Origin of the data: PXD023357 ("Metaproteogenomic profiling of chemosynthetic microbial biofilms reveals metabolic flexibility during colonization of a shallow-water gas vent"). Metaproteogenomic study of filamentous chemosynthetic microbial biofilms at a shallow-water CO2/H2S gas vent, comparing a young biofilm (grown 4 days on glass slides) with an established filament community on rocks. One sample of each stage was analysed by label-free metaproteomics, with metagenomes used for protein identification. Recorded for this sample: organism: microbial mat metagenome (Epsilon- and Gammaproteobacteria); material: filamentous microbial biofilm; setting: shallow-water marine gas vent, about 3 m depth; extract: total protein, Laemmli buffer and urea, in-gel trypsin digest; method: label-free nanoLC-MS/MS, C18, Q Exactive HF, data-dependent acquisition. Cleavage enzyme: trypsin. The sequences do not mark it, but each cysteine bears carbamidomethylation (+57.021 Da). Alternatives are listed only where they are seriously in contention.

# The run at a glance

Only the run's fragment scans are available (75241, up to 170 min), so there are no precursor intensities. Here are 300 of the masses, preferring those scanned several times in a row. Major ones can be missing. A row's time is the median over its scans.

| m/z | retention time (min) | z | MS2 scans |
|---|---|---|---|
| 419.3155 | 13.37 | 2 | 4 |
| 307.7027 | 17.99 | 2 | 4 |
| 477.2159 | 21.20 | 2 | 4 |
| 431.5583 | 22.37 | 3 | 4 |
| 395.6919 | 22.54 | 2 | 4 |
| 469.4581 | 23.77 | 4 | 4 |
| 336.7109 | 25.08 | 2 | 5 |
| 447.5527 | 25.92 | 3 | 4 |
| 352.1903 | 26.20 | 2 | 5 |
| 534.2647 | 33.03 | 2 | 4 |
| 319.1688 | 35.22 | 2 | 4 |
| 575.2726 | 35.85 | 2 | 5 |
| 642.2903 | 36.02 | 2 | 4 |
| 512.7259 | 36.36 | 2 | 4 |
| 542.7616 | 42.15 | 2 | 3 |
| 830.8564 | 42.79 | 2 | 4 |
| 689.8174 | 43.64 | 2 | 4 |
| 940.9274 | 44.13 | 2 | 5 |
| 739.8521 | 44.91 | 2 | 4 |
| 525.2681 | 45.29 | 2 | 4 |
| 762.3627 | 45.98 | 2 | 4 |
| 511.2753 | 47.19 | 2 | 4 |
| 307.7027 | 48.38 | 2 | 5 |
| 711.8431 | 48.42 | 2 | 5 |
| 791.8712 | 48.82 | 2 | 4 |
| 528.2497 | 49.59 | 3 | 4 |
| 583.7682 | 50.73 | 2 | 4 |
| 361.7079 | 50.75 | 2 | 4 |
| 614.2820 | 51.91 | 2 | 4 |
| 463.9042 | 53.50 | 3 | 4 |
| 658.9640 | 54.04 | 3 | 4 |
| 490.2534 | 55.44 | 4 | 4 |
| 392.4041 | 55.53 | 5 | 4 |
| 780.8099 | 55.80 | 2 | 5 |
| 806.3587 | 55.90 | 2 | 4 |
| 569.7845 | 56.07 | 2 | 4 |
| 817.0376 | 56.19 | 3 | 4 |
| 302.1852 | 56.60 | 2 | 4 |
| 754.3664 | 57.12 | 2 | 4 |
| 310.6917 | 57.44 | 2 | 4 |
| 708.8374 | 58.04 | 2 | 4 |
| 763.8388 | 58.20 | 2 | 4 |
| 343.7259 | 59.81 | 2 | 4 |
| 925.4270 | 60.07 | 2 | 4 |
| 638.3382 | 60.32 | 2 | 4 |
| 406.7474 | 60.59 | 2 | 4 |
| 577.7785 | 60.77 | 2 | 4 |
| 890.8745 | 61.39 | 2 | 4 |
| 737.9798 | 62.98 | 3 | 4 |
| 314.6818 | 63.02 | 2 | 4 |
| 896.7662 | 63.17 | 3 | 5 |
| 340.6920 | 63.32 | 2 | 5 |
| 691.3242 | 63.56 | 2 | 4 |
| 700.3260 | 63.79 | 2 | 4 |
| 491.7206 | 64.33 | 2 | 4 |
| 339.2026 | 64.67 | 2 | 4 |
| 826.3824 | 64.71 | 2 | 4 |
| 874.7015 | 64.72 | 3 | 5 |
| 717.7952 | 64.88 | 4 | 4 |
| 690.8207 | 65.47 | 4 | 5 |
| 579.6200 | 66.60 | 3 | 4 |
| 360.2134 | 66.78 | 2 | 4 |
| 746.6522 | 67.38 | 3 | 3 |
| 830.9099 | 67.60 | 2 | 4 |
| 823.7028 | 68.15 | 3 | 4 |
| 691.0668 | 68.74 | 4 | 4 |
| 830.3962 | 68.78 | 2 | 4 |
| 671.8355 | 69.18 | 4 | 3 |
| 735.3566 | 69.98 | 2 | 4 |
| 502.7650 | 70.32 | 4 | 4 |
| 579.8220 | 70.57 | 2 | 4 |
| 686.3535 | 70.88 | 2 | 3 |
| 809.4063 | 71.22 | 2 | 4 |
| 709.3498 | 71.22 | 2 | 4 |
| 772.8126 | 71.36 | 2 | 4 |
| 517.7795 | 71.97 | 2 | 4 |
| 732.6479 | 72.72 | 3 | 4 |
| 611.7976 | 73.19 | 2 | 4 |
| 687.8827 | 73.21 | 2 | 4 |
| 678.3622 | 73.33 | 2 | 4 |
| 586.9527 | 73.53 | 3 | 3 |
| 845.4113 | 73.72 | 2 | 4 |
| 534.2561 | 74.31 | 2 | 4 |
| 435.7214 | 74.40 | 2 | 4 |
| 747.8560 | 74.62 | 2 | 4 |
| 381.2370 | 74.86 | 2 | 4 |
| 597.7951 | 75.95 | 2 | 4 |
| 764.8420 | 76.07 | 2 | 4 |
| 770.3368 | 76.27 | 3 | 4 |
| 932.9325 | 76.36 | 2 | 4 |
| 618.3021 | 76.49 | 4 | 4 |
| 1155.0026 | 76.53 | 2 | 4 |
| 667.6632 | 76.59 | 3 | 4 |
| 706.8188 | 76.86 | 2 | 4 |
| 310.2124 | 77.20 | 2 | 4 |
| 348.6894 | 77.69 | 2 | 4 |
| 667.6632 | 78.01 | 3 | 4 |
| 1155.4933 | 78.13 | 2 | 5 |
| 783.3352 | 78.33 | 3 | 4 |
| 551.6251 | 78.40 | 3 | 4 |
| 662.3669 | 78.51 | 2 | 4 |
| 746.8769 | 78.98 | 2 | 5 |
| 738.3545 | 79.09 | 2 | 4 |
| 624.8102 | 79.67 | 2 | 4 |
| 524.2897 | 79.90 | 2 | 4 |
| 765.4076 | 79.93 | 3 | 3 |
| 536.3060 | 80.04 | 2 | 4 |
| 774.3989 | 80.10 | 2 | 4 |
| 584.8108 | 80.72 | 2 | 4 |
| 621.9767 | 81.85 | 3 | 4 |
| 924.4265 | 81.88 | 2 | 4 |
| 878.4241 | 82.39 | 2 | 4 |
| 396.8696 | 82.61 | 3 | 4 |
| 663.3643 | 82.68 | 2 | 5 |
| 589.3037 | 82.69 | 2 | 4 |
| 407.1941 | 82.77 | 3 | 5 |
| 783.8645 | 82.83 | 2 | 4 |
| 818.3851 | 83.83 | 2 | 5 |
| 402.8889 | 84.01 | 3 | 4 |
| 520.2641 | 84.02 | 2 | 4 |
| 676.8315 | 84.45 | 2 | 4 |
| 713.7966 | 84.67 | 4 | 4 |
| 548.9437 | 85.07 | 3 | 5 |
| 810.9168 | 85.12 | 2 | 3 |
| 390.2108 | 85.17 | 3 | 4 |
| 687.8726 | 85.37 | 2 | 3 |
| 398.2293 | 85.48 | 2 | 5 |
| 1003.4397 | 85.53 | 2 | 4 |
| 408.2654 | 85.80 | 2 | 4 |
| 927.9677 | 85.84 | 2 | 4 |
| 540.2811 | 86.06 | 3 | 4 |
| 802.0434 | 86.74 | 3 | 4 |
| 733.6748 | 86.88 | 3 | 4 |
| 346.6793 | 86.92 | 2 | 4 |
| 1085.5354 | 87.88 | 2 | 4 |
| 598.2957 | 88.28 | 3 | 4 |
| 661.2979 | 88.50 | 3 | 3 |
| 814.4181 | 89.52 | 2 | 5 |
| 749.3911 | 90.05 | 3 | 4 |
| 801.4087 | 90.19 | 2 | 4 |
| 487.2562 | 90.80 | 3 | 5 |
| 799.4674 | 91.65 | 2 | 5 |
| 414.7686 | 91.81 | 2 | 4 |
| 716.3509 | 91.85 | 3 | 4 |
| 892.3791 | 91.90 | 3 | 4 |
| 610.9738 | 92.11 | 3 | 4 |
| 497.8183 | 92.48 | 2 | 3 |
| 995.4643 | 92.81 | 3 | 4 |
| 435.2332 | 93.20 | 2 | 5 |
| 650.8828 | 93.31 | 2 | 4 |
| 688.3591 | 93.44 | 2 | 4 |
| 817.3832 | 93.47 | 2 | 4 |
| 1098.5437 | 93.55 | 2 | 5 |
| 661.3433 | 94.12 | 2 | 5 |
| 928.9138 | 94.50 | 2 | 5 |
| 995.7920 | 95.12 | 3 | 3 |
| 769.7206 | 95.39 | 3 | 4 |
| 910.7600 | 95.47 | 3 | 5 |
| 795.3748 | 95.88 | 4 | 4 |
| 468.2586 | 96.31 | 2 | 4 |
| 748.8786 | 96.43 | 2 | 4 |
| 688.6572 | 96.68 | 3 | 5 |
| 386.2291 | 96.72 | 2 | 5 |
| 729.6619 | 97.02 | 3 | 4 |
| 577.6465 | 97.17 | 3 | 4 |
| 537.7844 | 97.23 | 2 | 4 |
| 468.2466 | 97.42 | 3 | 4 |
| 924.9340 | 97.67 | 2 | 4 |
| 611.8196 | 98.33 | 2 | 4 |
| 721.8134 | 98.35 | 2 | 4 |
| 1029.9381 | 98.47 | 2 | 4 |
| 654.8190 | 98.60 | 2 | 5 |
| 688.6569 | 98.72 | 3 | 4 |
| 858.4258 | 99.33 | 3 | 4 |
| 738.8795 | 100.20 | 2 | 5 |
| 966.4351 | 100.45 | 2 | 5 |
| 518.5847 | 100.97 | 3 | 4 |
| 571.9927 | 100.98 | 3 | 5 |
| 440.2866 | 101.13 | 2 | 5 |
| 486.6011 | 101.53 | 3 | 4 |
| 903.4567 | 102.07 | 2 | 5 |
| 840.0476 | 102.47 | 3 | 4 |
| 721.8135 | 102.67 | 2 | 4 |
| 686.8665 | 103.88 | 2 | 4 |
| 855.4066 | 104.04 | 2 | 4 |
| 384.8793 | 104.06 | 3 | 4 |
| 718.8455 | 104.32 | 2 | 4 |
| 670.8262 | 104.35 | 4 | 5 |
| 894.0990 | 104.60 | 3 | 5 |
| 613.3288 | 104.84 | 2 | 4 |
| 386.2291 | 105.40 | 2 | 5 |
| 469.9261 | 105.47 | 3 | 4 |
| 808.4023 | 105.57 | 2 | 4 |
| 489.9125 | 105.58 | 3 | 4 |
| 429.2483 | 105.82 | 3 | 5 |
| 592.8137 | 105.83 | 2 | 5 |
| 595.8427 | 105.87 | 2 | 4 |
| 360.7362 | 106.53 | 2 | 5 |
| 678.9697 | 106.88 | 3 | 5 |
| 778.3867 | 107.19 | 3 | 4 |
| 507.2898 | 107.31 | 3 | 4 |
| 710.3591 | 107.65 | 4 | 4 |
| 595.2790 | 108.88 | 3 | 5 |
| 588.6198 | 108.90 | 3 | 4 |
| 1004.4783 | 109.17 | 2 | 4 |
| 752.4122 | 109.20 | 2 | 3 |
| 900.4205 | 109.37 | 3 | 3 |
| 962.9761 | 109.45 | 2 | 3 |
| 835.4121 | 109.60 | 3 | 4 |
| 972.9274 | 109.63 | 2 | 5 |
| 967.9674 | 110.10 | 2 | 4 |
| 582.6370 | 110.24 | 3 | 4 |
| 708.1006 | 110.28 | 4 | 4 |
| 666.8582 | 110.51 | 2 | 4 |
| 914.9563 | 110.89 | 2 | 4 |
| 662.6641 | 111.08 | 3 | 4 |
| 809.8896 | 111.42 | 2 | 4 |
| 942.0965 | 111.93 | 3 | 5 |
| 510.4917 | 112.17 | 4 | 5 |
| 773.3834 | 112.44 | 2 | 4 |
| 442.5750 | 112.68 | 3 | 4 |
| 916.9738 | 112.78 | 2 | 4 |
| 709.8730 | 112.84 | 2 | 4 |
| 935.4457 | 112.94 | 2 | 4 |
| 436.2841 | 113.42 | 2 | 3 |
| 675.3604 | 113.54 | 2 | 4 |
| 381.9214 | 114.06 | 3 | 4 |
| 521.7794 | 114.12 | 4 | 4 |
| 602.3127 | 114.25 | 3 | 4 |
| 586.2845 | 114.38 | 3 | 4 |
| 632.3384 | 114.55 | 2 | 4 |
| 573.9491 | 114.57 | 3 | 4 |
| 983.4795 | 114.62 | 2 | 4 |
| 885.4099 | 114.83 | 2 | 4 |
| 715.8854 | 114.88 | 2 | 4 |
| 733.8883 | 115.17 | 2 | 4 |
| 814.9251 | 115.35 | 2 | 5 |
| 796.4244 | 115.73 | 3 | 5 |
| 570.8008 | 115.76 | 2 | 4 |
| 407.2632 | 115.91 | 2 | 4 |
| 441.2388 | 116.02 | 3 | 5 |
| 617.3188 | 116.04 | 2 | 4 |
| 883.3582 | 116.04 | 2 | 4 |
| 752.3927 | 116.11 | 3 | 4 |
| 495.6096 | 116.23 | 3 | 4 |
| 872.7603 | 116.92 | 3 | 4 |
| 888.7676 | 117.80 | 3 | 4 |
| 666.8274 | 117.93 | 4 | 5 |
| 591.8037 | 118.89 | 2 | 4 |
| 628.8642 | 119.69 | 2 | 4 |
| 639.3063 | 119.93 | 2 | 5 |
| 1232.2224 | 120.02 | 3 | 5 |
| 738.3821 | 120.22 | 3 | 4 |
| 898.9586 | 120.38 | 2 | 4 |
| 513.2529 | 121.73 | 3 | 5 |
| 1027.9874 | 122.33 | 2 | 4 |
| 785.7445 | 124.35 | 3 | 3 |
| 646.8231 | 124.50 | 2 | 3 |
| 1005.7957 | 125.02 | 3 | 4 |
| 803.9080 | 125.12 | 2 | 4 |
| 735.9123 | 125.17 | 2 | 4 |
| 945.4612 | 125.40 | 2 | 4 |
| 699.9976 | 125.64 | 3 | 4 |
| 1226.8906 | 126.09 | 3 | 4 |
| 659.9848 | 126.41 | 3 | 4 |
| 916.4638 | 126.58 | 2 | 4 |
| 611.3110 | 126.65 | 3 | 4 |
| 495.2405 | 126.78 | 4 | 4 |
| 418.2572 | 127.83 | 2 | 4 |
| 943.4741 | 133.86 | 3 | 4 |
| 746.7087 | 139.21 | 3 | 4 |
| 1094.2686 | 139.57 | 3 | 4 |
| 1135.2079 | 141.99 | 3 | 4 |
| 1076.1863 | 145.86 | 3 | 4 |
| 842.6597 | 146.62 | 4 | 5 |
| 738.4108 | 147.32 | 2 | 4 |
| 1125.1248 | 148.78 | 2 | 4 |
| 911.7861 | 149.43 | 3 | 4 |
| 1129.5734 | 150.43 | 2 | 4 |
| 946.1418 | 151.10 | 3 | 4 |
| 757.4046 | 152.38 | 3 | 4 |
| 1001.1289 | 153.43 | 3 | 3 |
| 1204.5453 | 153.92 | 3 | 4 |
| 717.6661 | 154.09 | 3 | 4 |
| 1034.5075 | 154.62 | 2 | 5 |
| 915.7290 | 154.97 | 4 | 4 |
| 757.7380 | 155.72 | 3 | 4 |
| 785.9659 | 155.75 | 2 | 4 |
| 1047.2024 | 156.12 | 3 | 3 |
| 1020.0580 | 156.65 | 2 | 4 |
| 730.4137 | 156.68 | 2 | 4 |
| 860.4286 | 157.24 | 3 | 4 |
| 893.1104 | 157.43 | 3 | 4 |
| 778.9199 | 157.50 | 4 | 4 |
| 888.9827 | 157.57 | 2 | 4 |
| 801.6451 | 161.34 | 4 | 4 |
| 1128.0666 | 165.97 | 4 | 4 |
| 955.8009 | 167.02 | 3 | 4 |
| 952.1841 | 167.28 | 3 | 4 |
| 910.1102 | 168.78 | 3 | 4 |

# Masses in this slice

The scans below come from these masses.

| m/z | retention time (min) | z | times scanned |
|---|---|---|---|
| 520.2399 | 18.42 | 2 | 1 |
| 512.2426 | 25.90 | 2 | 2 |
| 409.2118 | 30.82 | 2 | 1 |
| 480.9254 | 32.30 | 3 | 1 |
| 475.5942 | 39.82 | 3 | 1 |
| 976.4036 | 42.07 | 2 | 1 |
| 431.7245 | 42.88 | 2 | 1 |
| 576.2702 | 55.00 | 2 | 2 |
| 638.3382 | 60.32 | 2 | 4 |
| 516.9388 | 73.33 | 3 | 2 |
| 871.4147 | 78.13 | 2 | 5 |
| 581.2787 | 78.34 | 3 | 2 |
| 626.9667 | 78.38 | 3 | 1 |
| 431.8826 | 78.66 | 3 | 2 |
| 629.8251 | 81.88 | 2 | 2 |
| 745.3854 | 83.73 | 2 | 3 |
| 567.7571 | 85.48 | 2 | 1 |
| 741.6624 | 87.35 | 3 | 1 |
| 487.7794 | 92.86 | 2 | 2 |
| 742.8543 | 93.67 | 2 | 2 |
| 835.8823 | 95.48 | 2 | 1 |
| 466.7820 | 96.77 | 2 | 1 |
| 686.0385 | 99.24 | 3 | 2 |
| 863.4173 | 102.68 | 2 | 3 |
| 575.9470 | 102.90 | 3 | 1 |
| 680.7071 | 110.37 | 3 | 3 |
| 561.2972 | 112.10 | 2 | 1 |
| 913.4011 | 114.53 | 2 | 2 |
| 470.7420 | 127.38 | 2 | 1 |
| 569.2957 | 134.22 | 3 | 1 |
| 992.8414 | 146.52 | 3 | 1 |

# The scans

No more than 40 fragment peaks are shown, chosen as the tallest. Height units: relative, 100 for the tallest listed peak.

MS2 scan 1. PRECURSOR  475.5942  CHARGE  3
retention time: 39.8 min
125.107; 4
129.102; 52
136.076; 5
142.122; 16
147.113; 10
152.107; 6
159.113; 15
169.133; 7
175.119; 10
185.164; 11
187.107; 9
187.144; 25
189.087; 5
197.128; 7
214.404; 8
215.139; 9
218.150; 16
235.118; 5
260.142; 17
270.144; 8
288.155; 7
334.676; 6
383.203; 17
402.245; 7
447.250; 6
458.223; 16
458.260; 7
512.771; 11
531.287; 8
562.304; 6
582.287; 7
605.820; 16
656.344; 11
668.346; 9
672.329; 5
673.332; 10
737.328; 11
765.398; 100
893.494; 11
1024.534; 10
Peak labels: {"159.113": "internal SV-CO", "175.119": "y(1)", "187.107": "internal SV", "187.144": "a(2)", "189.087": "internal TS", "197.128": "b(2)-H2O", "215.139": "b(2)", "235.118": "internal PH", "260.142": "internal MK", "270.144": "internal TSV-H2O", "288.155": "internal TSV", "334.676": "y(5)(2+)", "383.203": "y(6)(2+)", "402.245": "y(3)", "447.250": "y(7)(2+)", "512.771": "y(8)(2+)", "531.287": "y(4)", "562.304": "y(9)(2+)", "605.820": "y(10)(2+)", "656.344": "y(11)(2+)", "668.346": "y(5)", "765.398": "y(6)", "893.494": "y(7)", "1024.534": "y(8)"}
Leading candidate: LTSVMKPHEVQR - 0.99

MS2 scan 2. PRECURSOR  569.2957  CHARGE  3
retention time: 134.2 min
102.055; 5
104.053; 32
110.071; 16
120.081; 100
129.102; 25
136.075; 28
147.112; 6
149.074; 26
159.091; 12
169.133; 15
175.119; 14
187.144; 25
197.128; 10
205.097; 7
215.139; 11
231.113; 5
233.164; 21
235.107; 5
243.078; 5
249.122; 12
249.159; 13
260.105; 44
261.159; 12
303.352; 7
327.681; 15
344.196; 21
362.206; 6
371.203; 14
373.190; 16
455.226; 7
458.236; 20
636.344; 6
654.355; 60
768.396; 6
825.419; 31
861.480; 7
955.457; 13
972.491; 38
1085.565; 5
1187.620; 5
Peak labels: {"104.053": "immonium M", "110.071": "immonium H", "120.081": "immonium F", "129.102": "y(1)-H2O", "147.112": "y(1)", "169.133": "internal PV-CO", "187.144": "internal TI-CO", "197.128": "internal PV", "205.097": "internal FG", "215.139": "internal TI", "231.113": "internal FT-H2O", "233.164": "internal LF-CO", "243.078": "b(2)-NH3", "249.122": "internal FT", "260.105": "b(2)", "261.159": "internal LF", "327.681": "y(6)(2+)", "344.196": "internal LFT-H2O", "362.206": "internal LFT", "371.203": "y(3)", "373.190": "b(3)", "458.236": "y(4)", "636.344": "y(6)-H2O", "654.355": "y(6)", "768.396": "y(7)", "825.419": "y(8)", "955.457": "y(9)-NH3", "972.491": "y(9)", "1085.565": "y(10)"}
Leading candidate: MQLFTIFGNPVSHSK - 0.99

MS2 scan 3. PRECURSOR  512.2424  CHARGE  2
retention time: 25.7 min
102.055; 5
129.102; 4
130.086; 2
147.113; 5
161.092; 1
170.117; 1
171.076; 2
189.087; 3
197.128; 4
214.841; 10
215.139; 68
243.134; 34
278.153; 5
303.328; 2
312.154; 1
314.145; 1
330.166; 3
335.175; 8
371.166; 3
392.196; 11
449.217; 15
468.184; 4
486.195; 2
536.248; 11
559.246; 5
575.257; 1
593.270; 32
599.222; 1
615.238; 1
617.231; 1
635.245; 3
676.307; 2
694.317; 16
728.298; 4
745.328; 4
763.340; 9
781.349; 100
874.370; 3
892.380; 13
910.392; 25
Peak labels: {"102.055": "immonium E", "129.102": "y(1)-H2O", "130.086": "y(1)-NH3", "147.113": "y(1)", "161.092": "internal ST-CO", "171.076": "internal ST-H2O", "189.087": "internal ST", "215.139": "a(2)", "243.134": "b(2)", "278.153": "y(2)", "312.154": "b(3)-H2O", "330.166": "b(3)", "335.175": "y(3)", "392.196": "y(4)", "449.217": "y(5)", "536.248": "y(6)", "593.270": "y(7)", "676.307": "y(8)-H2O", "694.317": "y(8)", "763.340": "y(9)-H2O", "781.349": "y(9)", "892.380": "y(10)-H2O", "910.392": "y(10)"}
Leading candidate: IESTGSGGGMK - 0.99

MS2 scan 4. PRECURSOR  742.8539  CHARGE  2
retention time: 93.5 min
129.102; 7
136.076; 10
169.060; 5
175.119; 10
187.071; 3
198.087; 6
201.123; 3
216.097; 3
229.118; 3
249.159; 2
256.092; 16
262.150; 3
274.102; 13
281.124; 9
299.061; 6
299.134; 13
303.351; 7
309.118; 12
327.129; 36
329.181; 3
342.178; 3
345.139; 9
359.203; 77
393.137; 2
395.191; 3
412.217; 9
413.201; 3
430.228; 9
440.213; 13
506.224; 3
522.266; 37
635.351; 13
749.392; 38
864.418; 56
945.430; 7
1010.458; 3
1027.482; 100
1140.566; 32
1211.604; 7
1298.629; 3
Peak labels: {"136.076": "immonium Y", "169.060": "b(2)-H2O", "175.119": "y(1)", "187.071": "b(2)", "198.087": "internal GSA-H2O", "216.097": "internal GSA", "256.092": "b(3)-H2O", "262.150": "y(2)", "274.102": "b(3)", "327.129": "b(4)-H2O", "329.181": "internal GSAL", "342.178": "y(3)-NH3", "345.139": "b(4)", "359.203": "y(3)", "393.137": "internal YDN", "440.213": "b(5)-H2O", "506.224": "internal LYDN", "522.266": "y(4)", "635.351": "y(5)", "749.392": "y(6)", "864.418": "y(7)", "945.430": "b(9)-H2O", "1010.458": "y(8)-NH3", "1027.482": "y(8)", "1140.566": "y(9)", "1211.604": "y(10)", "1298.629": "y(11)"}
Leading candidate: EGSALYDNLYPSR - 0.99

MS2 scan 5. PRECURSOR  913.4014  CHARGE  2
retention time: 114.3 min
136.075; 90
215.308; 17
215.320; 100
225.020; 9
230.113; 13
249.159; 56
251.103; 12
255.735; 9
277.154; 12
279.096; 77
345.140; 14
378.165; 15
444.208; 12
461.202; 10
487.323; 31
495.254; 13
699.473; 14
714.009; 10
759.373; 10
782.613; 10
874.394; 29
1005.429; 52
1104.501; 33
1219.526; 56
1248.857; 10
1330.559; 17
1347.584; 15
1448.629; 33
Peak labels: {"136.075": "immonium Y", "251.103": "a(2)", "279.096": "b(2)", "345.140": "internal SQE", "378.165": "b(3)", "444.208": "internal VSQE", "495.254": "y(4)", "874.394": "y(7)", "1005.429": "y(8)", "1104.501": "y(9)", "1448.629": "y(12)"}
Leading candidate: YDVSQEVMDTYNYAK - 0.99

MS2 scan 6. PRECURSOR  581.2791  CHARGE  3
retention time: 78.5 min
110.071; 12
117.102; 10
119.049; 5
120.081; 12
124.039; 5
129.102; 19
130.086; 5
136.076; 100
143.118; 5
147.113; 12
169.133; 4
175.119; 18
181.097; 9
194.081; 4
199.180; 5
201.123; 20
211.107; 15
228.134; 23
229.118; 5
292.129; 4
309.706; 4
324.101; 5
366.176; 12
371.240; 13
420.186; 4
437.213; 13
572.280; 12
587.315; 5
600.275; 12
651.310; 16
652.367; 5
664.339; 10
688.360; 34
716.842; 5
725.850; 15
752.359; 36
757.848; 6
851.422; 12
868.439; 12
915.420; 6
Peak labels: {"136.076": "immonium Y", "175.119": "y(1)", "211.107": "b(2)-NH3", "228.134": "b(2)", "371.240": "y(3)-CH4SO", "437.213": "internal PPAGN", "587.315": "y(5)-CH4SO", "600.275": "internal PPAGNY", "651.310": "y(5)", "664.339": "b(7)", "688.360": "y(6)-CH4SO", "725.850": "y(13)-CH4SO(2+)", "752.359": "y(6)", "757.848": "y(13)(2+)", "851.422": "y(7)-CH4SO", "915.420": "y(7)"}
Leading candidate: VQPPAGNYYTTDM(+15.99)LR - 0.90

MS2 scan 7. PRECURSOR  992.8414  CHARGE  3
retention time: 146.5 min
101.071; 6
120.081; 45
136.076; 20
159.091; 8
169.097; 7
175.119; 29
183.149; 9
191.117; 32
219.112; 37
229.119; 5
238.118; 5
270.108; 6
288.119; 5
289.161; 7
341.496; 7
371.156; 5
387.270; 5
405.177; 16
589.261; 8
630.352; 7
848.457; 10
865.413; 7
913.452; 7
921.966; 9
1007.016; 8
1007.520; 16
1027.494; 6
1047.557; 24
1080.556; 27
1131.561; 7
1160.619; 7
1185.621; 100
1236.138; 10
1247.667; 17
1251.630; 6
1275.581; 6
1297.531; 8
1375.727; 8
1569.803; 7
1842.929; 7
Peak labels: {"101.071": "immonium Q", "120.081": "immonium F", "175.119": "y(1)", "191.117": "a(2)", "219.112": "b(2)", "229.119": "internal EV", "270.108": "internal ADT-H2O", "288.119": "internal ADT", "387.270": "y(3)", "405.177": "b(4)", "589.261": "b(6)-H2O", "630.352": "y(6)", "848.457": "y(8)", "865.413": "b(16)(2+)", "913.452": "y(17)-NH3(2+)", "921.966": "y(17)(2+)", "1007.016": "y(19)(2+)", "1007.520": "y(19)(2+) M+1", "1047.557": "y(10)", "1080.556": "y(20)(2+)", "1160.619": "y(11)", "1185.621": "y(22)(2+)", "1236.138": "y(23)(2+)", "1247.667": "y(12)", "1375.727": "y(13)", "1569.803": "y(15)", "1842.929": "y(17)"}
Leading candidate: AFADTTPIFGICLGHQSIAQAFGGEVIR - 0.99

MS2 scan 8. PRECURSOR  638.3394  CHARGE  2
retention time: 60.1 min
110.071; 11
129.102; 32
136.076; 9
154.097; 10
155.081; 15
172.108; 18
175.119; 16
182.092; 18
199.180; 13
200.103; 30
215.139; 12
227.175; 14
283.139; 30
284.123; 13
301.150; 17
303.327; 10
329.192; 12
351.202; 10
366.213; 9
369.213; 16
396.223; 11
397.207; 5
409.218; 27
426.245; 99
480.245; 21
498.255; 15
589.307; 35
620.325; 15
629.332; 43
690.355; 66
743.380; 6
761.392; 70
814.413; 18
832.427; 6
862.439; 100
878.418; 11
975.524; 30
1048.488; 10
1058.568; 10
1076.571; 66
Peak labels: {"136.076": "immonium Y", "155.081": "internal PG", "172.108": "a(2)", "175.119": "y(1)", "182.092": "b(2)-H2O", "200.103": "b(2)", "215.139": "internal TL", "283.139": "b(3)-H2O", "284.123": "b(3)-NH3", "301.150": "b(3)", "329.192": "y(3)", "396.223": "b(4)-H2O", "397.207": "b(4)-NH3", "409.218": "y(4)-NH3", "426.245": "y(4)", "498.255": "b(5)-NH3", "589.307": "y(5)", "629.332": "precursor-H2O(2+)", "690.355": "y(6)", "743.380": "y(7)-H2O", "761.392": "y(7)", "862.439": "y(8)", "975.524": "y(9)", "1058.568": "y(10)-H2O", "1076.571": "y(10)"}
Leading candidate: QATLTATYPPGR - 0.99

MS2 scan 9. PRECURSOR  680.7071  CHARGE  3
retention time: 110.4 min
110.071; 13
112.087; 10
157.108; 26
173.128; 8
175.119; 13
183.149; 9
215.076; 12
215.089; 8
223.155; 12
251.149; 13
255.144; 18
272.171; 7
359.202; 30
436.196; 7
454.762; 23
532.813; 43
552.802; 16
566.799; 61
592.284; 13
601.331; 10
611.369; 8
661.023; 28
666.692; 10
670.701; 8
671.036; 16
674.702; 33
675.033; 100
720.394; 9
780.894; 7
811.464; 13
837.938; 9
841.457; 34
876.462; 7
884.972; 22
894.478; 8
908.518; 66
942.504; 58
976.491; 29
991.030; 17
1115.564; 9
Peak labels: {"112.087": "immonium R-NH3", "157.108": "y(1)-H2O", "175.119": "y(1)", "255.144": "y(2)-NH3", "272.171": "y(2)", "359.202": "y(3)", "454.762": "y(8)(2+)", "532.813": "y(9)(2+)", "566.799": "b(9)(2+)", "601.331": "y(5)", "611.369": "b(5)", "674.702": "precursor-H2O(3+)", "675.033": "precursor-NH3(3+)", "720.394": "b(12)(2+)", "780.894": "y(13)(2+)", "811.464": "y(7)", "841.457": "b(14)(2+)", "876.462": "b(15)-NH3(2+)", "884.972": "b(15)(2+)", "908.518": "y(8)", "942.504": "y(16)(2+)", "976.491": "b(8)", "1115.564": "b(9)-NH3"}
Leading candidate: RPLIMYSDRPPLLESPR - 0.99

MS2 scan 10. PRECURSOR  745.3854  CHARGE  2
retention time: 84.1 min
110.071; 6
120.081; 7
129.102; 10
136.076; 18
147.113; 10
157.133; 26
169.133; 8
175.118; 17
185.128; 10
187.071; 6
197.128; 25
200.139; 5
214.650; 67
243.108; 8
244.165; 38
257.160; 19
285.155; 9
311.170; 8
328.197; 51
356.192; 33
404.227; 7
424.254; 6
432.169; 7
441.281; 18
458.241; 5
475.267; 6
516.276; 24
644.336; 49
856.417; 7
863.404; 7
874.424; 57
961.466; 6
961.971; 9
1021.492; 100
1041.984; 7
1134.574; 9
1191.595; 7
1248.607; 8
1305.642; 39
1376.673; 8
Peak labels: {"120.081": "immonium F", "129.102": "y(1)-H2O", "147.113": "y(1)", "157.133": "a(2)", "185.128": "b(2)", "243.108": "internal AGGG", "244.165": "y(2)", "285.155": "internal GGGL", "328.197": "a(5)", "356.192": "b(5)", "516.276": "y(6)", "644.336": "y(8)", "856.417": "y(10)-H2O", "874.424": "y(10)", "1021.492": "y(11)", "1134.574": "y(12)", "1191.595": "y(13)", "1248.607": "y(14)", "1305.642": "y(15)", "1376.673": "y(16)"}
Leading candidate: LAGGGLFETGAGGSAPK - 0.99

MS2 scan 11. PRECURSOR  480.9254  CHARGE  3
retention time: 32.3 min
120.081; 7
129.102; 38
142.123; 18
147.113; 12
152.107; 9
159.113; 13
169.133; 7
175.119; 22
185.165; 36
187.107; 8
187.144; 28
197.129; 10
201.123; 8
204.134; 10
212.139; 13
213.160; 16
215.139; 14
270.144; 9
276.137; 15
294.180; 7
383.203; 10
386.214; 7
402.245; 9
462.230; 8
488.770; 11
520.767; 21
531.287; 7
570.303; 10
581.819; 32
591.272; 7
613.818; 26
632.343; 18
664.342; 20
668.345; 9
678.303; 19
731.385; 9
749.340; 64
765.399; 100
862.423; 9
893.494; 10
Against scan 1, this peptide measures about 15.99 Da heavier. Shared peaks include that scan's b(2), y(1), y(3), y(4), y(5), y(6), y(6)(2+) and y(7). Shifted by that mass, divided by the ion's charge: that scan's y(8)(2+) to 520.767, y(9)(2+) to 570.303, y(10)(2+) to 613.818, y(11)(2+) to 664.342.
Peak labels: {"159.113": "internal SV-CO", "175.119": "y(1)", "187.107": "internal SV", "187.144": "a(2)", "197.129": "b(2)-H2O", "215.139": "b(2)", "276.137": "internal M(+15.99)K", "383.203": "y(6)(2+)", "402.245": "y(3)", "488.770": "y(8)-CH4SO(2+)", "520.767": "y(8)(2+)", "531.287": "y(4)", "570.303": "y(9)(2+)", "581.819": "y(10)-CH4SO(2+)", "613.818": "y(10)(2+)", "632.343": "y(11)-CH4SO(2+)", "664.342": "y(11)(2+)", "668.345": "y(5)", "765.399": "y(6)", "893.494": "y(7)"}
Leading candidate: LTSVM(+15.99)KPHEVQR - 0.99

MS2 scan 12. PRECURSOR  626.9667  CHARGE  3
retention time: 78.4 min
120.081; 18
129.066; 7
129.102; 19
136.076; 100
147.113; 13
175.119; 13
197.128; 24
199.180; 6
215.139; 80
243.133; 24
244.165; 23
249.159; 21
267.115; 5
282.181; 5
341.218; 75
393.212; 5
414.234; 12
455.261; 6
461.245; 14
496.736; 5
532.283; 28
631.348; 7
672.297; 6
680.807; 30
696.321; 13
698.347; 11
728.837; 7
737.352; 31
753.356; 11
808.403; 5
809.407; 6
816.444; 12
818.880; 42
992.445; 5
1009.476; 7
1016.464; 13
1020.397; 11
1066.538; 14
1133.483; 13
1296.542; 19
Peak labels: {"120.081": "immonium F", "129.102": "y(1)-H2O", "136.076": "immonium Y", "147.113": "y(1)", "215.139": "a(2)", "243.133": "b(2)", "244.165": "y(2)", "341.218": "y(3)", "455.261": "y(4)", "672.297": "y(11)-NH3(2+)", "680.807": "y(11)(2+)", "698.347": "y(6)", "728.837": "y(12)-NH3(2+)", "737.352": "y(12)(2+)", "818.880": "y(13)(2+)", "1016.464": "b(8)-H2O"}
Leading candidate: EIYIERDDFNENPPK - 0.99

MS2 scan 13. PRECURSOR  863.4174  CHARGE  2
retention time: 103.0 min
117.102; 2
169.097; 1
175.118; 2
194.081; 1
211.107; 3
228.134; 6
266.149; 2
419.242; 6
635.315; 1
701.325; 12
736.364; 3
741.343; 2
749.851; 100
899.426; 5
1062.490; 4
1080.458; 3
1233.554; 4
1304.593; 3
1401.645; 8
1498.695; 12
Against scan 6, this peptide measures about 16.00 Da lighter. Recurring here: that scan's b(2) and y(1). Moved by the same mass, divided by the ion's charge: scan 6's y(5) to 635.315, y(6) to 736.364, y(7) to 899.426, y(13)(2+) to 749.851.
Peak labels: {"169.097": "internal PA", "175.118": "y(1)", "211.107": "b(2)-NH3", "228.134": "b(2)", "266.149": "internal PPA", "419.242": "y(3)", "635.315": "y(5)", "701.325": "y(12)(2+)", "736.364": "y(6)", "741.343": "y(13)-NH3(2+)", "749.851": "y(13)(2+)", "899.426": "y(7)", "1062.490": "y(8)", "1233.554": "y(10)", "1304.593": "y(11)", "1401.645": "y(12)", "1498.695": "y(13)"}
Leading candidate: VQPPAGNYYTTDMLR - 0.99

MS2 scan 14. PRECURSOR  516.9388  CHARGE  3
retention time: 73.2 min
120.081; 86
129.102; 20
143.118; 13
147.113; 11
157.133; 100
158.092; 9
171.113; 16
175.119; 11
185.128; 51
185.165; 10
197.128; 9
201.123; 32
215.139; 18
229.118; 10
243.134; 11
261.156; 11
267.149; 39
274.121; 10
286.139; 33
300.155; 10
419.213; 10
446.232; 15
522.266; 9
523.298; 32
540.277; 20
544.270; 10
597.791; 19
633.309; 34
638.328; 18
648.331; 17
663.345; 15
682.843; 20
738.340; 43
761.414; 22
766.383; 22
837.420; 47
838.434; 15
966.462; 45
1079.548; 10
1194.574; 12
Peak labels: {"157.133": "a(2)", "158.092": "y(1)-NH3", "175.119": "y(1)", "185.128": "b(2)", "300.155": "internal IGE", "633.309": "y(12)(2+)", "682.843": "y(13)(2+)"}
Leading candidate: AIVSSGIGEQTYAPR - 0.35 / LADQASM(+15.99)VNTKLNK - 0.10

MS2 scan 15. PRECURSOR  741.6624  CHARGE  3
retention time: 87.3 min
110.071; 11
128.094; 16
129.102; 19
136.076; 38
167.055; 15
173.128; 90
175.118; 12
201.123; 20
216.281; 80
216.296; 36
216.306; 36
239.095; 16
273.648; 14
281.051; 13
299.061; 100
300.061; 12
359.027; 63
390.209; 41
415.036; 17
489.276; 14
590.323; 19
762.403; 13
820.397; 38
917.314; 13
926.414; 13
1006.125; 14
Peak labels: none
Leading candidate: unassigned

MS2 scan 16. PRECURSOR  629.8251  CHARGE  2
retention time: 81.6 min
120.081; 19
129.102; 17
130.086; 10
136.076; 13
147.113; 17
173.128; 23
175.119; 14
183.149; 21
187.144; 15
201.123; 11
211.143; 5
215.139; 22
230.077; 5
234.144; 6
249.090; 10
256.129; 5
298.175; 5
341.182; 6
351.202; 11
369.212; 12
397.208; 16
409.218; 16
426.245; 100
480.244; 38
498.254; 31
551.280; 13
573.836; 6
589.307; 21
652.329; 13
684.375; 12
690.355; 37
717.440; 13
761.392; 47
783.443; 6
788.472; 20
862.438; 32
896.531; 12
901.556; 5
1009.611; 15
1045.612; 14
Against scan 8, this peptide measures about 17.03 Da lighter. Recurring here: scan 8's y(1), y(4), y(5), y(6), y(7) and y(8).
Peak labels: {"136.076": "immonium Y", "175.119": "y(1)", "187.144": "internal TL-CO", "215.139": "internal TL", "256.129": "a(3)", "369.212": "a(4)", "397.208": "b(4)", "409.218": "y(4)-NH3", "426.245": "y(4)", "480.244": "b(5)-H2O", "498.254": "b(5)", "551.280": "b(6)-H2O", "589.307": "y(5)", "652.329": "b(7)-H2O", "690.355": "y(6)", "761.392": "y(7)", "862.438": "y(8)"}
Leading candidate: (-17.03)-QATLTATYPPGR - 0.99

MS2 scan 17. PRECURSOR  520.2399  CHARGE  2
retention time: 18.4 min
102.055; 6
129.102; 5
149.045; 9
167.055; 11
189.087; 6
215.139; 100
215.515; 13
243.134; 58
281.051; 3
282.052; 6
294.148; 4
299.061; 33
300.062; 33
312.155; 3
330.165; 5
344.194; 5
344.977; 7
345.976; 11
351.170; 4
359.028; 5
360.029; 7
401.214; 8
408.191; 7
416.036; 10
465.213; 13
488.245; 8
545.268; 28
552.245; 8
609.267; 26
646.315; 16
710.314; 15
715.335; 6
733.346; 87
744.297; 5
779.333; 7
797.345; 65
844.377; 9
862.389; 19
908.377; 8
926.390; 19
Compared with scan 3, this peptide measures about 16.00 Da heavier. Shared peaks include that scan's b(2) and b(3). Moved by the same mass: that scan's y(2) to 294.148, y(3) to 351.170, y(4) to 408.191, y(5) to 465.213, y(6) to 552.245.
Peak labels: {"102.055": "immonium E", "129.102": "y(1)-H2O", "189.087": "internal ST", "215.139": "a(2)", "243.134": "b(2)", "294.148": "y(2)", "312.155": "b(3)-H2O", "330.165": "b(3)", "344.194": "y(4)-CH4SO", "351.170": "y(3)", "401.214": "y(5)-CH4SO", "408.191": "y(4)", "465.213": "y(5)", "488.245": "y(6)-CH4SO", "545.268": "y(7)-CH4SO", "552.245": "y(6)", "609.267": "y(7)", "646.315": "y(8)-CH4SO", "710.314": "y(8)", "733.346": "y(9)-CH4SO", "779.333": "y(9)-H2O", "797.345": "y(9)", "862.389": "y(10)-CH4SO", "908.377": "y(10)-H2O", "926.390": "y(10)"}
Leading candidate: IESTGSGGGM(+15.99)K - 0.99

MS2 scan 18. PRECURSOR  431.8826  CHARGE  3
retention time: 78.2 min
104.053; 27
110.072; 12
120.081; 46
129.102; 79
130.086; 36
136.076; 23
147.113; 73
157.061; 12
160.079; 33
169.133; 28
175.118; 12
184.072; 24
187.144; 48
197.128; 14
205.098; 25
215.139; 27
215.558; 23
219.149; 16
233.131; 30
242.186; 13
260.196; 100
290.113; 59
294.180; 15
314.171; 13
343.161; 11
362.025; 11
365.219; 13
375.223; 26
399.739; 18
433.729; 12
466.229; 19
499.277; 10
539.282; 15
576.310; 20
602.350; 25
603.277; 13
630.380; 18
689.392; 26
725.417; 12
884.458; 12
Peak labels: none
Leading candidate: unidentified

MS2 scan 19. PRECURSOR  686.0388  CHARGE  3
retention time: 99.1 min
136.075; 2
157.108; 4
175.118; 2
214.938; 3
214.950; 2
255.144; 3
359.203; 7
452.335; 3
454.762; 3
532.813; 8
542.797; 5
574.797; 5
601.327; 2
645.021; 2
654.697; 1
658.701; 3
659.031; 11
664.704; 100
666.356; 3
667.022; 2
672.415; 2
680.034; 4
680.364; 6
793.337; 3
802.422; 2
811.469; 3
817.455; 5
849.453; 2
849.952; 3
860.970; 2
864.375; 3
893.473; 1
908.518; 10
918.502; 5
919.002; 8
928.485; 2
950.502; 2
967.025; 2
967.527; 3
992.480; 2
Compared with scan 9, the neutral mass is about 16.00 Da heavier. Recurring here: that scan's y(1), y(3), y(5), y(7), y(8), y(8)(2+) and y(9)(2+). Shifted by that mass, divided by the ion's charge: that scan's b(8) to 992.480, b(9)(2+) to 574.797, b(14)(2+) to 849.453, y(16)(2+) to 950.502.
Peak labels: {"136.075": "immonium Y", "157.108": "y(1)-H2O", "175.118": "y(1)", "255.144": "y(2)-NH3", "359.203": "y(3)", "454.762": "y(8)(2+)", "532.813": "y(9)(2+)", "574.797": "b(9)(2+)", "601.327": "y(5)", "664.704": "precursor-CH4SO(3+)", "680.034": "precursor-H2O(3+)", "680.364": "precursor-NH3(3+)", "811.469": "y(7)", "849.453": "b(14)(2+)", "849.952": "b(14)(2+) M+1", "908.518": "y(8)", "918.502": "y(16)-CH4SO(2+)", "919.002": "y(16)-CH4SO(2+) M+1", "928.485": "b(8)-CH4SO", "950.502": "y(16)(2+)", "992.480": "b(8)"}
Leading candidate: RPLIM(+15.99)YSDRPPLLESPR - 0.90

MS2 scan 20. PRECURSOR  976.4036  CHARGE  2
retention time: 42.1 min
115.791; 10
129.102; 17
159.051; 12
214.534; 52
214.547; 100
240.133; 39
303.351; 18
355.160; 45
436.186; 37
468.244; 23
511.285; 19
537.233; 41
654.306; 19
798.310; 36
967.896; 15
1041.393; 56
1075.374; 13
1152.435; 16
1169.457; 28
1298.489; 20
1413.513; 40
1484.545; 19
Peak labels: {"129.102": "y(1)-H2O", "240.133": "b(2)", "355.160": "b(3)", "436.186": "y(3)", "468.244": "b(4)", "537.233": "y(4)", "798.310": "y(6)", "967.896": "precursor-NH3(2+)", "1041.393": "y(8)", "1413.513": "y(11)", "1484.545": "y(12)"}
Leading candidate: (-17.03)-QKDLAEENNECTTCEK - 0.99

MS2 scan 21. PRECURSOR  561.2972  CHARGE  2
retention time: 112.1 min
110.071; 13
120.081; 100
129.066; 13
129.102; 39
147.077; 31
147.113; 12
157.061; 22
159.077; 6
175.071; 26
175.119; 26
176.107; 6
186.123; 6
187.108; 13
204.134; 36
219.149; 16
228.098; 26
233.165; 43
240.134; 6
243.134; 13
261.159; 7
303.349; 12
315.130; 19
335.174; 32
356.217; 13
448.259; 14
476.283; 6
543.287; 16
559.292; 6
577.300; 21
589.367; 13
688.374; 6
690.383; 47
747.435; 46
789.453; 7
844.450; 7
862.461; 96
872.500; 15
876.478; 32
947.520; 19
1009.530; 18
Peak labels: {"129.102": "y(1)-H2O", "147.077": "a(2)", "147.113": "y(1)", "157.061": "b(2)-H2O", "175.071": "b(2)", "186.123": "y(2)-H2O", "187.108": "y(2)-NH3", "204.134": "y(2)", "228.098": "b(3)-H2O", "315.130": "b(4)-H2O", "335.174": "y(3)", "356.217": "internal LEL", "448.259": "y(4)", "559.292": "y(5)-H2O", "577.300": "y(5)", "690.383": "y(6)", "789.453": "y(7)", "876.478": "y(8)", "947.520": "y(9)"}
Leading candidate: SSASVLELMGK - 0.99

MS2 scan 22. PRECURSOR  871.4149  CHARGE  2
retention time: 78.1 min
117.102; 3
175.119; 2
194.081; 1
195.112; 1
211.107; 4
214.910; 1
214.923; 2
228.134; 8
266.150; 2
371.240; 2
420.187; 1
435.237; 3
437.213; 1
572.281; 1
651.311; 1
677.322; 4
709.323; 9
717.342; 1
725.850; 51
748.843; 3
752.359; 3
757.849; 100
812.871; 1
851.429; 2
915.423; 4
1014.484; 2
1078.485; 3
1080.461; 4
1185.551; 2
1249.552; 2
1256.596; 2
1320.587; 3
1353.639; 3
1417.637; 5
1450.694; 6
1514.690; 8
The same neutral mass as scan 6, in a different charge state and at about the same time. Recurring here: scan 6's b(2), y(1), y(5), y(6), y(7) and y(13)(2+).
Peak labels: {"175.119": "y(1)", "195.112": "internal PP", "211.107": "b(2)-NH3", "228.134": "b(2)", "266.150": "internal PPA", "371.240": "y(3)-CH4SO", "435.237": "y(3)", "437.213": "internal PPAGN", "651.311": "y(5)", "677.322": "y(12)-CH4SO(2+)", "709.323": "y(12)(2+)", "725.850": "y(13)-CH4SO(2+)", "748.843": "y(13)-H2O(2+)", "752.359": "y(6)", "757.849": "y(13)(2+)", "812.871": "y(14)-H2O(2+)", "851.429": "y(7)-CH4SO", "915.423": "y(7)", "1014.484": "y(8)-CH4SO", "1078.485": "y(8)", "1185.551": "y(10)-CH4SO", "1249.552": "y(10)", "1256.596": "y(11)-CH4SO", "1320.587": "y(11)", "1353.639": "y(12)-CH4SO", "1417.637": "y(12)", "1450.694": "y(13)-CH4SO", "1514.690": "y(13)"}
Leading candidate: VQPPAGNYYTTDM(+15.99)LR - 0.99

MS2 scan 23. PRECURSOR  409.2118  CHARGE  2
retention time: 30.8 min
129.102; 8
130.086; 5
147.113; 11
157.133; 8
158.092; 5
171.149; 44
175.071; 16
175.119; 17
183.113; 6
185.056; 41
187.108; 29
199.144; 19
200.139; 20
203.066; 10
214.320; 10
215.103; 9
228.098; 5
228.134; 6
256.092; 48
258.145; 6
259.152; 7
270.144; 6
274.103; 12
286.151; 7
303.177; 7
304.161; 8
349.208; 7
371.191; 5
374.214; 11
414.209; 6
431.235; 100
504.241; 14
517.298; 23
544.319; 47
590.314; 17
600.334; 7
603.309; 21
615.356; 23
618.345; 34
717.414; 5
Peak labels: {"158.092": "y(1)-NH3", "175.071": "a(2)", "175.119": "y(1)", "185.056": "b(2)-H2O", "203.066": "b(2)", "256.092": "b(3)-H2O", "274.103": "b(3)", "286.151": "y(3)-NH3", "303.177": "y(3)", "374.214": "y(4)", "414.209": "y(5)-NH3", "431.235": "y(5)", "544.319": "y(6)", "615.356": "y(7)"}
Leading candidate: DSALGAGAR - 0.95

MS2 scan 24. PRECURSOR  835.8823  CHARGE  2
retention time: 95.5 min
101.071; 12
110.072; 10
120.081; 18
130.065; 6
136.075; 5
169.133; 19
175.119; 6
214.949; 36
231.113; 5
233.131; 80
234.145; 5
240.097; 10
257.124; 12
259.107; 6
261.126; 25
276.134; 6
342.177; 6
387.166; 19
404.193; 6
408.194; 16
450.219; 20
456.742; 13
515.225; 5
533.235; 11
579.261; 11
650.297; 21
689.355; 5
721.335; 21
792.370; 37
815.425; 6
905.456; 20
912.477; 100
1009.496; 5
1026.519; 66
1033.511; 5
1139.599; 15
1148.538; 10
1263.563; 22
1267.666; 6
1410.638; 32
Peak labels: {"101.071": "immonium Q", "120.081": "immonium F", "233.131": "a(2)", "234.145": "y(2)", "261.126": "b(2)", "408.194": "b(3)", "450.219": "y(4)", "579.261": "y(5)", "650.297": "y(6)", "721.335": "y(7)", "792.370": "y(8)", "905.456": "y(9)", "1033.511": "y(10)", "1148.538": "y(11)", "1263.563": "y(12)", "1410.638": "y(13)"}
Leading candidate: M(+15.99)IFDDQLAAAESESK - 0.99

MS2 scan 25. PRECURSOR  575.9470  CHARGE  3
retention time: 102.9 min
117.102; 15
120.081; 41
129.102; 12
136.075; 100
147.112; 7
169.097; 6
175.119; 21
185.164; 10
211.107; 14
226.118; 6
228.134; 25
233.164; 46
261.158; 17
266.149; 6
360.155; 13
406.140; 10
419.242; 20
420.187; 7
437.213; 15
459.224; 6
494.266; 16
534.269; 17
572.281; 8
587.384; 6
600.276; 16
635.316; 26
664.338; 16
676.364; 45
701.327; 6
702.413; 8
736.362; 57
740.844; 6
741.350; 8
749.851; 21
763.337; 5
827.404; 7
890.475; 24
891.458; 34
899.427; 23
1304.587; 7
Same neutral mass as scan 13, in a different charge state and at about the same time. The peaks in common include scan 13's y(1), y(3), y(5), y(6), y(7), y(11), y(12)(2+) and y(13)(2+).
Peak labels: {"136.075": "immonium Y", "169.097": "internal PA", "175.119": "y(1)", "211.107": "b(2)-NH3", "226.118": "internal QP", "228.134": "b(2)", "266.149": "internal PPA", "360.155": "internal DML", "419.242": "y(3)", "437.213": "internal PPAGN", "534.269": "y(4)", "600.276": "internal PPAGNY", "635.316": "y(5)", "664.338": "b(7)", "701.327": "y(12)(2+)", "736.362": "y(6)", "740.844": "y(13)-H2O(2+)", "741.350": "y(13)-H2O(2+) M+1", "749.851": "y(13)(2+)", "827.404": "b(8)", "899.427": "y(7)", "1304.587": "y(11)"}
Leading candidate: VQPPAGNYYTTDMLR - 0.99

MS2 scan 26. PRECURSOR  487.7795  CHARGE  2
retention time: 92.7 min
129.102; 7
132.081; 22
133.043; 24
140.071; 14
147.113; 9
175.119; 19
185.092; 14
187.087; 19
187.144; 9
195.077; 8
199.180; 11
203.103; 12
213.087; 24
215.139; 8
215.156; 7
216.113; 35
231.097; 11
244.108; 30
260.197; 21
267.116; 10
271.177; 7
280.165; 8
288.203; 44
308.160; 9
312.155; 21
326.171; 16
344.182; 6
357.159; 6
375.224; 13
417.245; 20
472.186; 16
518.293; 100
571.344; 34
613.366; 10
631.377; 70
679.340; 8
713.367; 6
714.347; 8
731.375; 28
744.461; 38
Peak labels: {"175.119": "y(1)", "187.144": "internal TL-CO", "203.103": "a(2)", "213.087": "b(2)-H2O", "215.139": "internal TL", "231.097": "b(2)", "271.177": "y(2)-NH3", "288.203": "y(2)", "326.171": "b(3)-H2O", "344.182": "b(3)", "417.245": "y(3)", "518.293": "y(4)", "613.366": "y(5)-H2O", "631.377": "y(5)", "744.461": "y(6)"}
Leading candidate: ETLLTEIR - 0.95

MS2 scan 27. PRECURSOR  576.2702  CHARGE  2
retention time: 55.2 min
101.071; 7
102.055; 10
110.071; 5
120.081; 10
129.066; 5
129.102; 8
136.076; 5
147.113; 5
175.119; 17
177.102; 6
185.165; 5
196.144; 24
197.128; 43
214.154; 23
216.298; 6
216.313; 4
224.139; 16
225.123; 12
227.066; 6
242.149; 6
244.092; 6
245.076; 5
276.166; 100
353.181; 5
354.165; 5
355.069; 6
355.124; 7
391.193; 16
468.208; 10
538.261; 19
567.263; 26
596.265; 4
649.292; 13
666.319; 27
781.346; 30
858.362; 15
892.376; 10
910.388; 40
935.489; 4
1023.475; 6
Peak labels: {"101.071": "a(1)", "102.055": "immonium E", "120.081": "immonium F", "175.119": "y(1)", "214.154": "a(2)", "224.139": "b(2)-H2O", "225.123": "b(2)-NH3", "227.066": "internal ED-H2O", "242.149": "b(2)", "244.092": "internal DQ", "245.076": "internal ED", "276.166": "y(2)", "353.181": "b(3)-H2O", "354.165": "b(3)-NH3", "391.193": "y(3)", "468.208": "b(4)-H2O", "538.261": "y(4)", "567.263": "precursor-H2O(2+)", "596.265": "b(5)-H2O", "649.292": "y(5)-NH3", "666.319": "y(5)", "781.346": "y(6)", "858.362": "b(7)-H2O", "892.376": "y(7)-H2O", "910.388": "y(7)", "1023.475": "y(8)"}
Leading candidate: QLEDQFDTR - 0.99

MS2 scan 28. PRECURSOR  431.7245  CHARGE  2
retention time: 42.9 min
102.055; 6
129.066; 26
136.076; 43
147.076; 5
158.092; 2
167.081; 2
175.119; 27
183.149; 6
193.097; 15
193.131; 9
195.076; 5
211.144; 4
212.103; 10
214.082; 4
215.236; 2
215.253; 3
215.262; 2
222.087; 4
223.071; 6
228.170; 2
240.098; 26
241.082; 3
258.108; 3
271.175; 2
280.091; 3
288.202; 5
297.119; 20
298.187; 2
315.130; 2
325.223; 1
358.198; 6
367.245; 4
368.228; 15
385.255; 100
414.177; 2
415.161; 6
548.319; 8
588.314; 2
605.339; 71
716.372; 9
Peak labels: {"102.055": "a(1)", "136.076": "immonium Y", "158.092": "y(1)-NH3", "175.119": "y(1)", "183.149": "internal PI-CO", "211.144": "internal PI", "240.098": "b(2)-H2O", "241.082": "b(2)-NH3", "258.108": "b(2)", "271.175": "y(2)-NH3", "288.202": "y(2)", "297.119": "b(3)-H2O", "315.130": "b(3)", "367.245": "y(3)-H2O", "368.228": "y(3)-NH3", "385.255": "y(3)", "548.319": "y(4)", "588.314": "y(5)-NH3", "605.339": "y(5)", "716.372": "y(6)-NH3"}
Leading candidate: EQGYPIR - 0.85

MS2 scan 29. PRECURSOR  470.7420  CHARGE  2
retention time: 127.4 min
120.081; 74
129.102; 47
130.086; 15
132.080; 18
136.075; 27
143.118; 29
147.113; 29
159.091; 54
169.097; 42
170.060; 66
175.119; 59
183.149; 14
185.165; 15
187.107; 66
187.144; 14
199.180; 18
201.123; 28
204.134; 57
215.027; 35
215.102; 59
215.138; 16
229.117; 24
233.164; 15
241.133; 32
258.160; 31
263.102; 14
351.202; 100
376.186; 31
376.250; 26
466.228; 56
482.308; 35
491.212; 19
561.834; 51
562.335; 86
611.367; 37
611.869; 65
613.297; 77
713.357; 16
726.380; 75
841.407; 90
Peak labels: {"120.081": "immonium F", "129.102": "y(1)-H2O", "130.086": "y(1)-NH3", "147.113": "y(1)", "187.107": "a(2)", "201.123": "internal N(+0.98)L-CO", "204.134": "y(2)", "215.102": "b(2)", "229.117": "internal N(+0.98)L", "263.102": "internal FD", "351.202": "y(3)", "376.186": "internal N(+0.98)LF", "466.228": "y(4)", "491.212": "internal N(+0.98)LFD", "613.297": "y(5)", "726.380": "y(6)", "841.407": "y(7)"}
Leading candidate: VN(+0.98)LFDFGK - 0.99

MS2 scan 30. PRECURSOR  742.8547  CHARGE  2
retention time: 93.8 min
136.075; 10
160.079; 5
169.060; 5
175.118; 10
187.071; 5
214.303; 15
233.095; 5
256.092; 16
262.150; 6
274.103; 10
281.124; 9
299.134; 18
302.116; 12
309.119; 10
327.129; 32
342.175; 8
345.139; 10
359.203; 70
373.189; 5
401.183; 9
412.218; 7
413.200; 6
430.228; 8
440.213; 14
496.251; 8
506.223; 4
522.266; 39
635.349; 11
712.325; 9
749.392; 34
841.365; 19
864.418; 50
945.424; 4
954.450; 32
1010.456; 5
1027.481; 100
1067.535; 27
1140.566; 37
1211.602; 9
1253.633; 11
The same precursor as scan 4 and at about the same time. Recurring here: scan 4's y(3), y(4), y(5), y(6), y(7), y(8), y(9) and y(10).
Peak labels: {"136.075": "immonium Y", "169.060": "b(2)-H2O", "175.118": "y(1)", "187.071": "b(2)", "256.092": "b(3)-H2O", "262.150": "y(2)", "274.103": "b(3)", "327.129": "b(4)-H2O", "342.175": "y(3)-NH3", "345.139": "b(4)", "359.203": "y(3)", "440.213": "b(5)-H2O", "506.223": "internal LYDN", "522.266": "y(4)", "635.349": "y(5)", "749.392": "y(6)", "864.418": "y(7)", "945.424": "b(9)-H2O", "1010.456": "y(8)-NH3", "1027.481": "y(8)", "1140.566": "y(9)", "1211.602": "y(10)"}
Leading candidate: EGSALYDNLYPSR - 0.99

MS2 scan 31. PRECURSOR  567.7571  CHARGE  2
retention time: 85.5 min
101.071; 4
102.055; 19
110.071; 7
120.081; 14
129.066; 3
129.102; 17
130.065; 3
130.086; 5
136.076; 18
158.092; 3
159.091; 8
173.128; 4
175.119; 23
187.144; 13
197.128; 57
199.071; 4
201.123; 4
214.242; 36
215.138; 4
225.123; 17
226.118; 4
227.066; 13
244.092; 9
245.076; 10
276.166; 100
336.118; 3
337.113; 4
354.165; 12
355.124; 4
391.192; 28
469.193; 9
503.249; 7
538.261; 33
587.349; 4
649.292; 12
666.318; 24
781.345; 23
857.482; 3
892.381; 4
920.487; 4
Compared with scan 27, this peptide measures about 17.03 Da lighter. The peaks in common include that scan's y(1), y(2), y(3), y(4), y(5) and y(6). Moved by the same mass: scan 27's b(2) to 225.123.
Peak labels: {"101.071": "immonium Q", "102.055": "immonium E", "120.081": "immonium F", "158.092": "y(1)-NH3", "175.119": "y(1)", "197.128": "a(2)", "225.123": "b(2)", "227.066": "internal ED-H2O", "244.092": "internal DQ", "245.076": "internal ED", "276.166": "y(2)", "354.165": "b(3)", "391.192": "y(3)", "469.193": "b(4)", "538.261": "y(4)", "649.292": "y(5)-NH3", "666.318": "y(5)", "781.345": "y(6)", "892.381": "y(7)-H2O"}
Leading candidate: (-17.03)-QLEDQFDTR - 0.99

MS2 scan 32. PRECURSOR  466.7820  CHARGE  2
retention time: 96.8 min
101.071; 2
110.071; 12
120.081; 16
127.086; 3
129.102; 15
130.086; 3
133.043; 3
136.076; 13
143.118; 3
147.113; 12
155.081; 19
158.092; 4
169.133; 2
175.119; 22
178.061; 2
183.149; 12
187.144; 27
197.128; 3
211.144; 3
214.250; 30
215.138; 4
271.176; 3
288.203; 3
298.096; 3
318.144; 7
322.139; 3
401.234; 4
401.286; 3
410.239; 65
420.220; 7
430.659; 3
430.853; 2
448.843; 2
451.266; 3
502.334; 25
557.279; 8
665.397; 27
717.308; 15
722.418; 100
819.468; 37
Peak labels: {"127.086": "internal PG-CO", "136.076": "immonium Y", "155.081": "internal PG", "158.092": "y(1)-NH3", "175.119": "y(1)", "183.149": "a(2)", "187.144": "internal TI-CO", "197.128": "internal TI-H2O", "211.144": "b(2)", "215.138": "internal TI", "271.176": "y(2)-NH3", "288.203": "y(2)", "318.144": "internal PGY", "322.139": "internal GYT", "401.234": "y(7)-H2O(2+)", "401.286": "y(3)", "410.239": "y(7)(2+)", "502.334": "y(4)", "665.397": "y(5)", "722.418": "y(6)", "819.468": "y(7)"}
Leading candidate: LPGYTILR - 0.99

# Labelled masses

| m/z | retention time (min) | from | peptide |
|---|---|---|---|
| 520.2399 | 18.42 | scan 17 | IESTGSGGGM(+15.99)K |
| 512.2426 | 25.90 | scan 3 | IESTGSGGGMK |
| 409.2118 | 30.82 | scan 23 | DSALGAGAR |
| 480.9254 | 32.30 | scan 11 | LTSVM(+15.99)KPHEVQR |
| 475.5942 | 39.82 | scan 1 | LTSVMKPHEVQR |
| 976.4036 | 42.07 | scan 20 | (-17.03)-QKDLAEENNECTTCEK |
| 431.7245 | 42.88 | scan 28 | EQGYPIR |
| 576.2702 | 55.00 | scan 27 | QLEDQFDTR |
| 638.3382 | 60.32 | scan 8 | QATLTATYPPGR |
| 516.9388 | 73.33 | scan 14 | AIVSSGIGEQTYAPR (only a guess) |
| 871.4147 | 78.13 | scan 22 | VQPPAGNYYTTDM(+15.99)LR |
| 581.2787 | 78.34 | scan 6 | VQPPAGNYYTTDM(+15.99)LR |
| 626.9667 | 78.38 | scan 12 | EIYIERDDFNENPPK |
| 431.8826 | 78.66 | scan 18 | no label |
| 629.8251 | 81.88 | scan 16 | (-17.03)-QATLTATYPPGR |
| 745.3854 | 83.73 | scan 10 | LAGGGLFETGAGGSAPK |
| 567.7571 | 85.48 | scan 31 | (-17.03)-QLEDQFDTR |
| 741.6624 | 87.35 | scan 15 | no label |
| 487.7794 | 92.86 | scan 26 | ETLLTEIR |
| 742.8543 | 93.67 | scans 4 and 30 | EGSALYDNLYPSR |
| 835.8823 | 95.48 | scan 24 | M(+15.99)IFDDQLAAAESESK |
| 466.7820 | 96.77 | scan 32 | LPGYTILR |
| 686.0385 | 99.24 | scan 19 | RPLIM(+15.99)YSDRPPLLESPR |
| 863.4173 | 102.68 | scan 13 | VQPPAGNYYTTDMLR |
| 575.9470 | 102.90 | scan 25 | VQPPAGNYYTTDMLR |
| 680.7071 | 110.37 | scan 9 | RPLIMYSDRPPLLESPR |
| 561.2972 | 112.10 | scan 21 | SSASVLELMGK |
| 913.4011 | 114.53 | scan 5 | YDVSQEVMDTYNYAK |
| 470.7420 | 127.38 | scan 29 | VN(+0.98)LFDFGK |
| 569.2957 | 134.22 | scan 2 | MQLFTIFGNPVSHSK |
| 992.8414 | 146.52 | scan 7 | AFADTTPIFGICLGHQSIAQAFGGEVIR |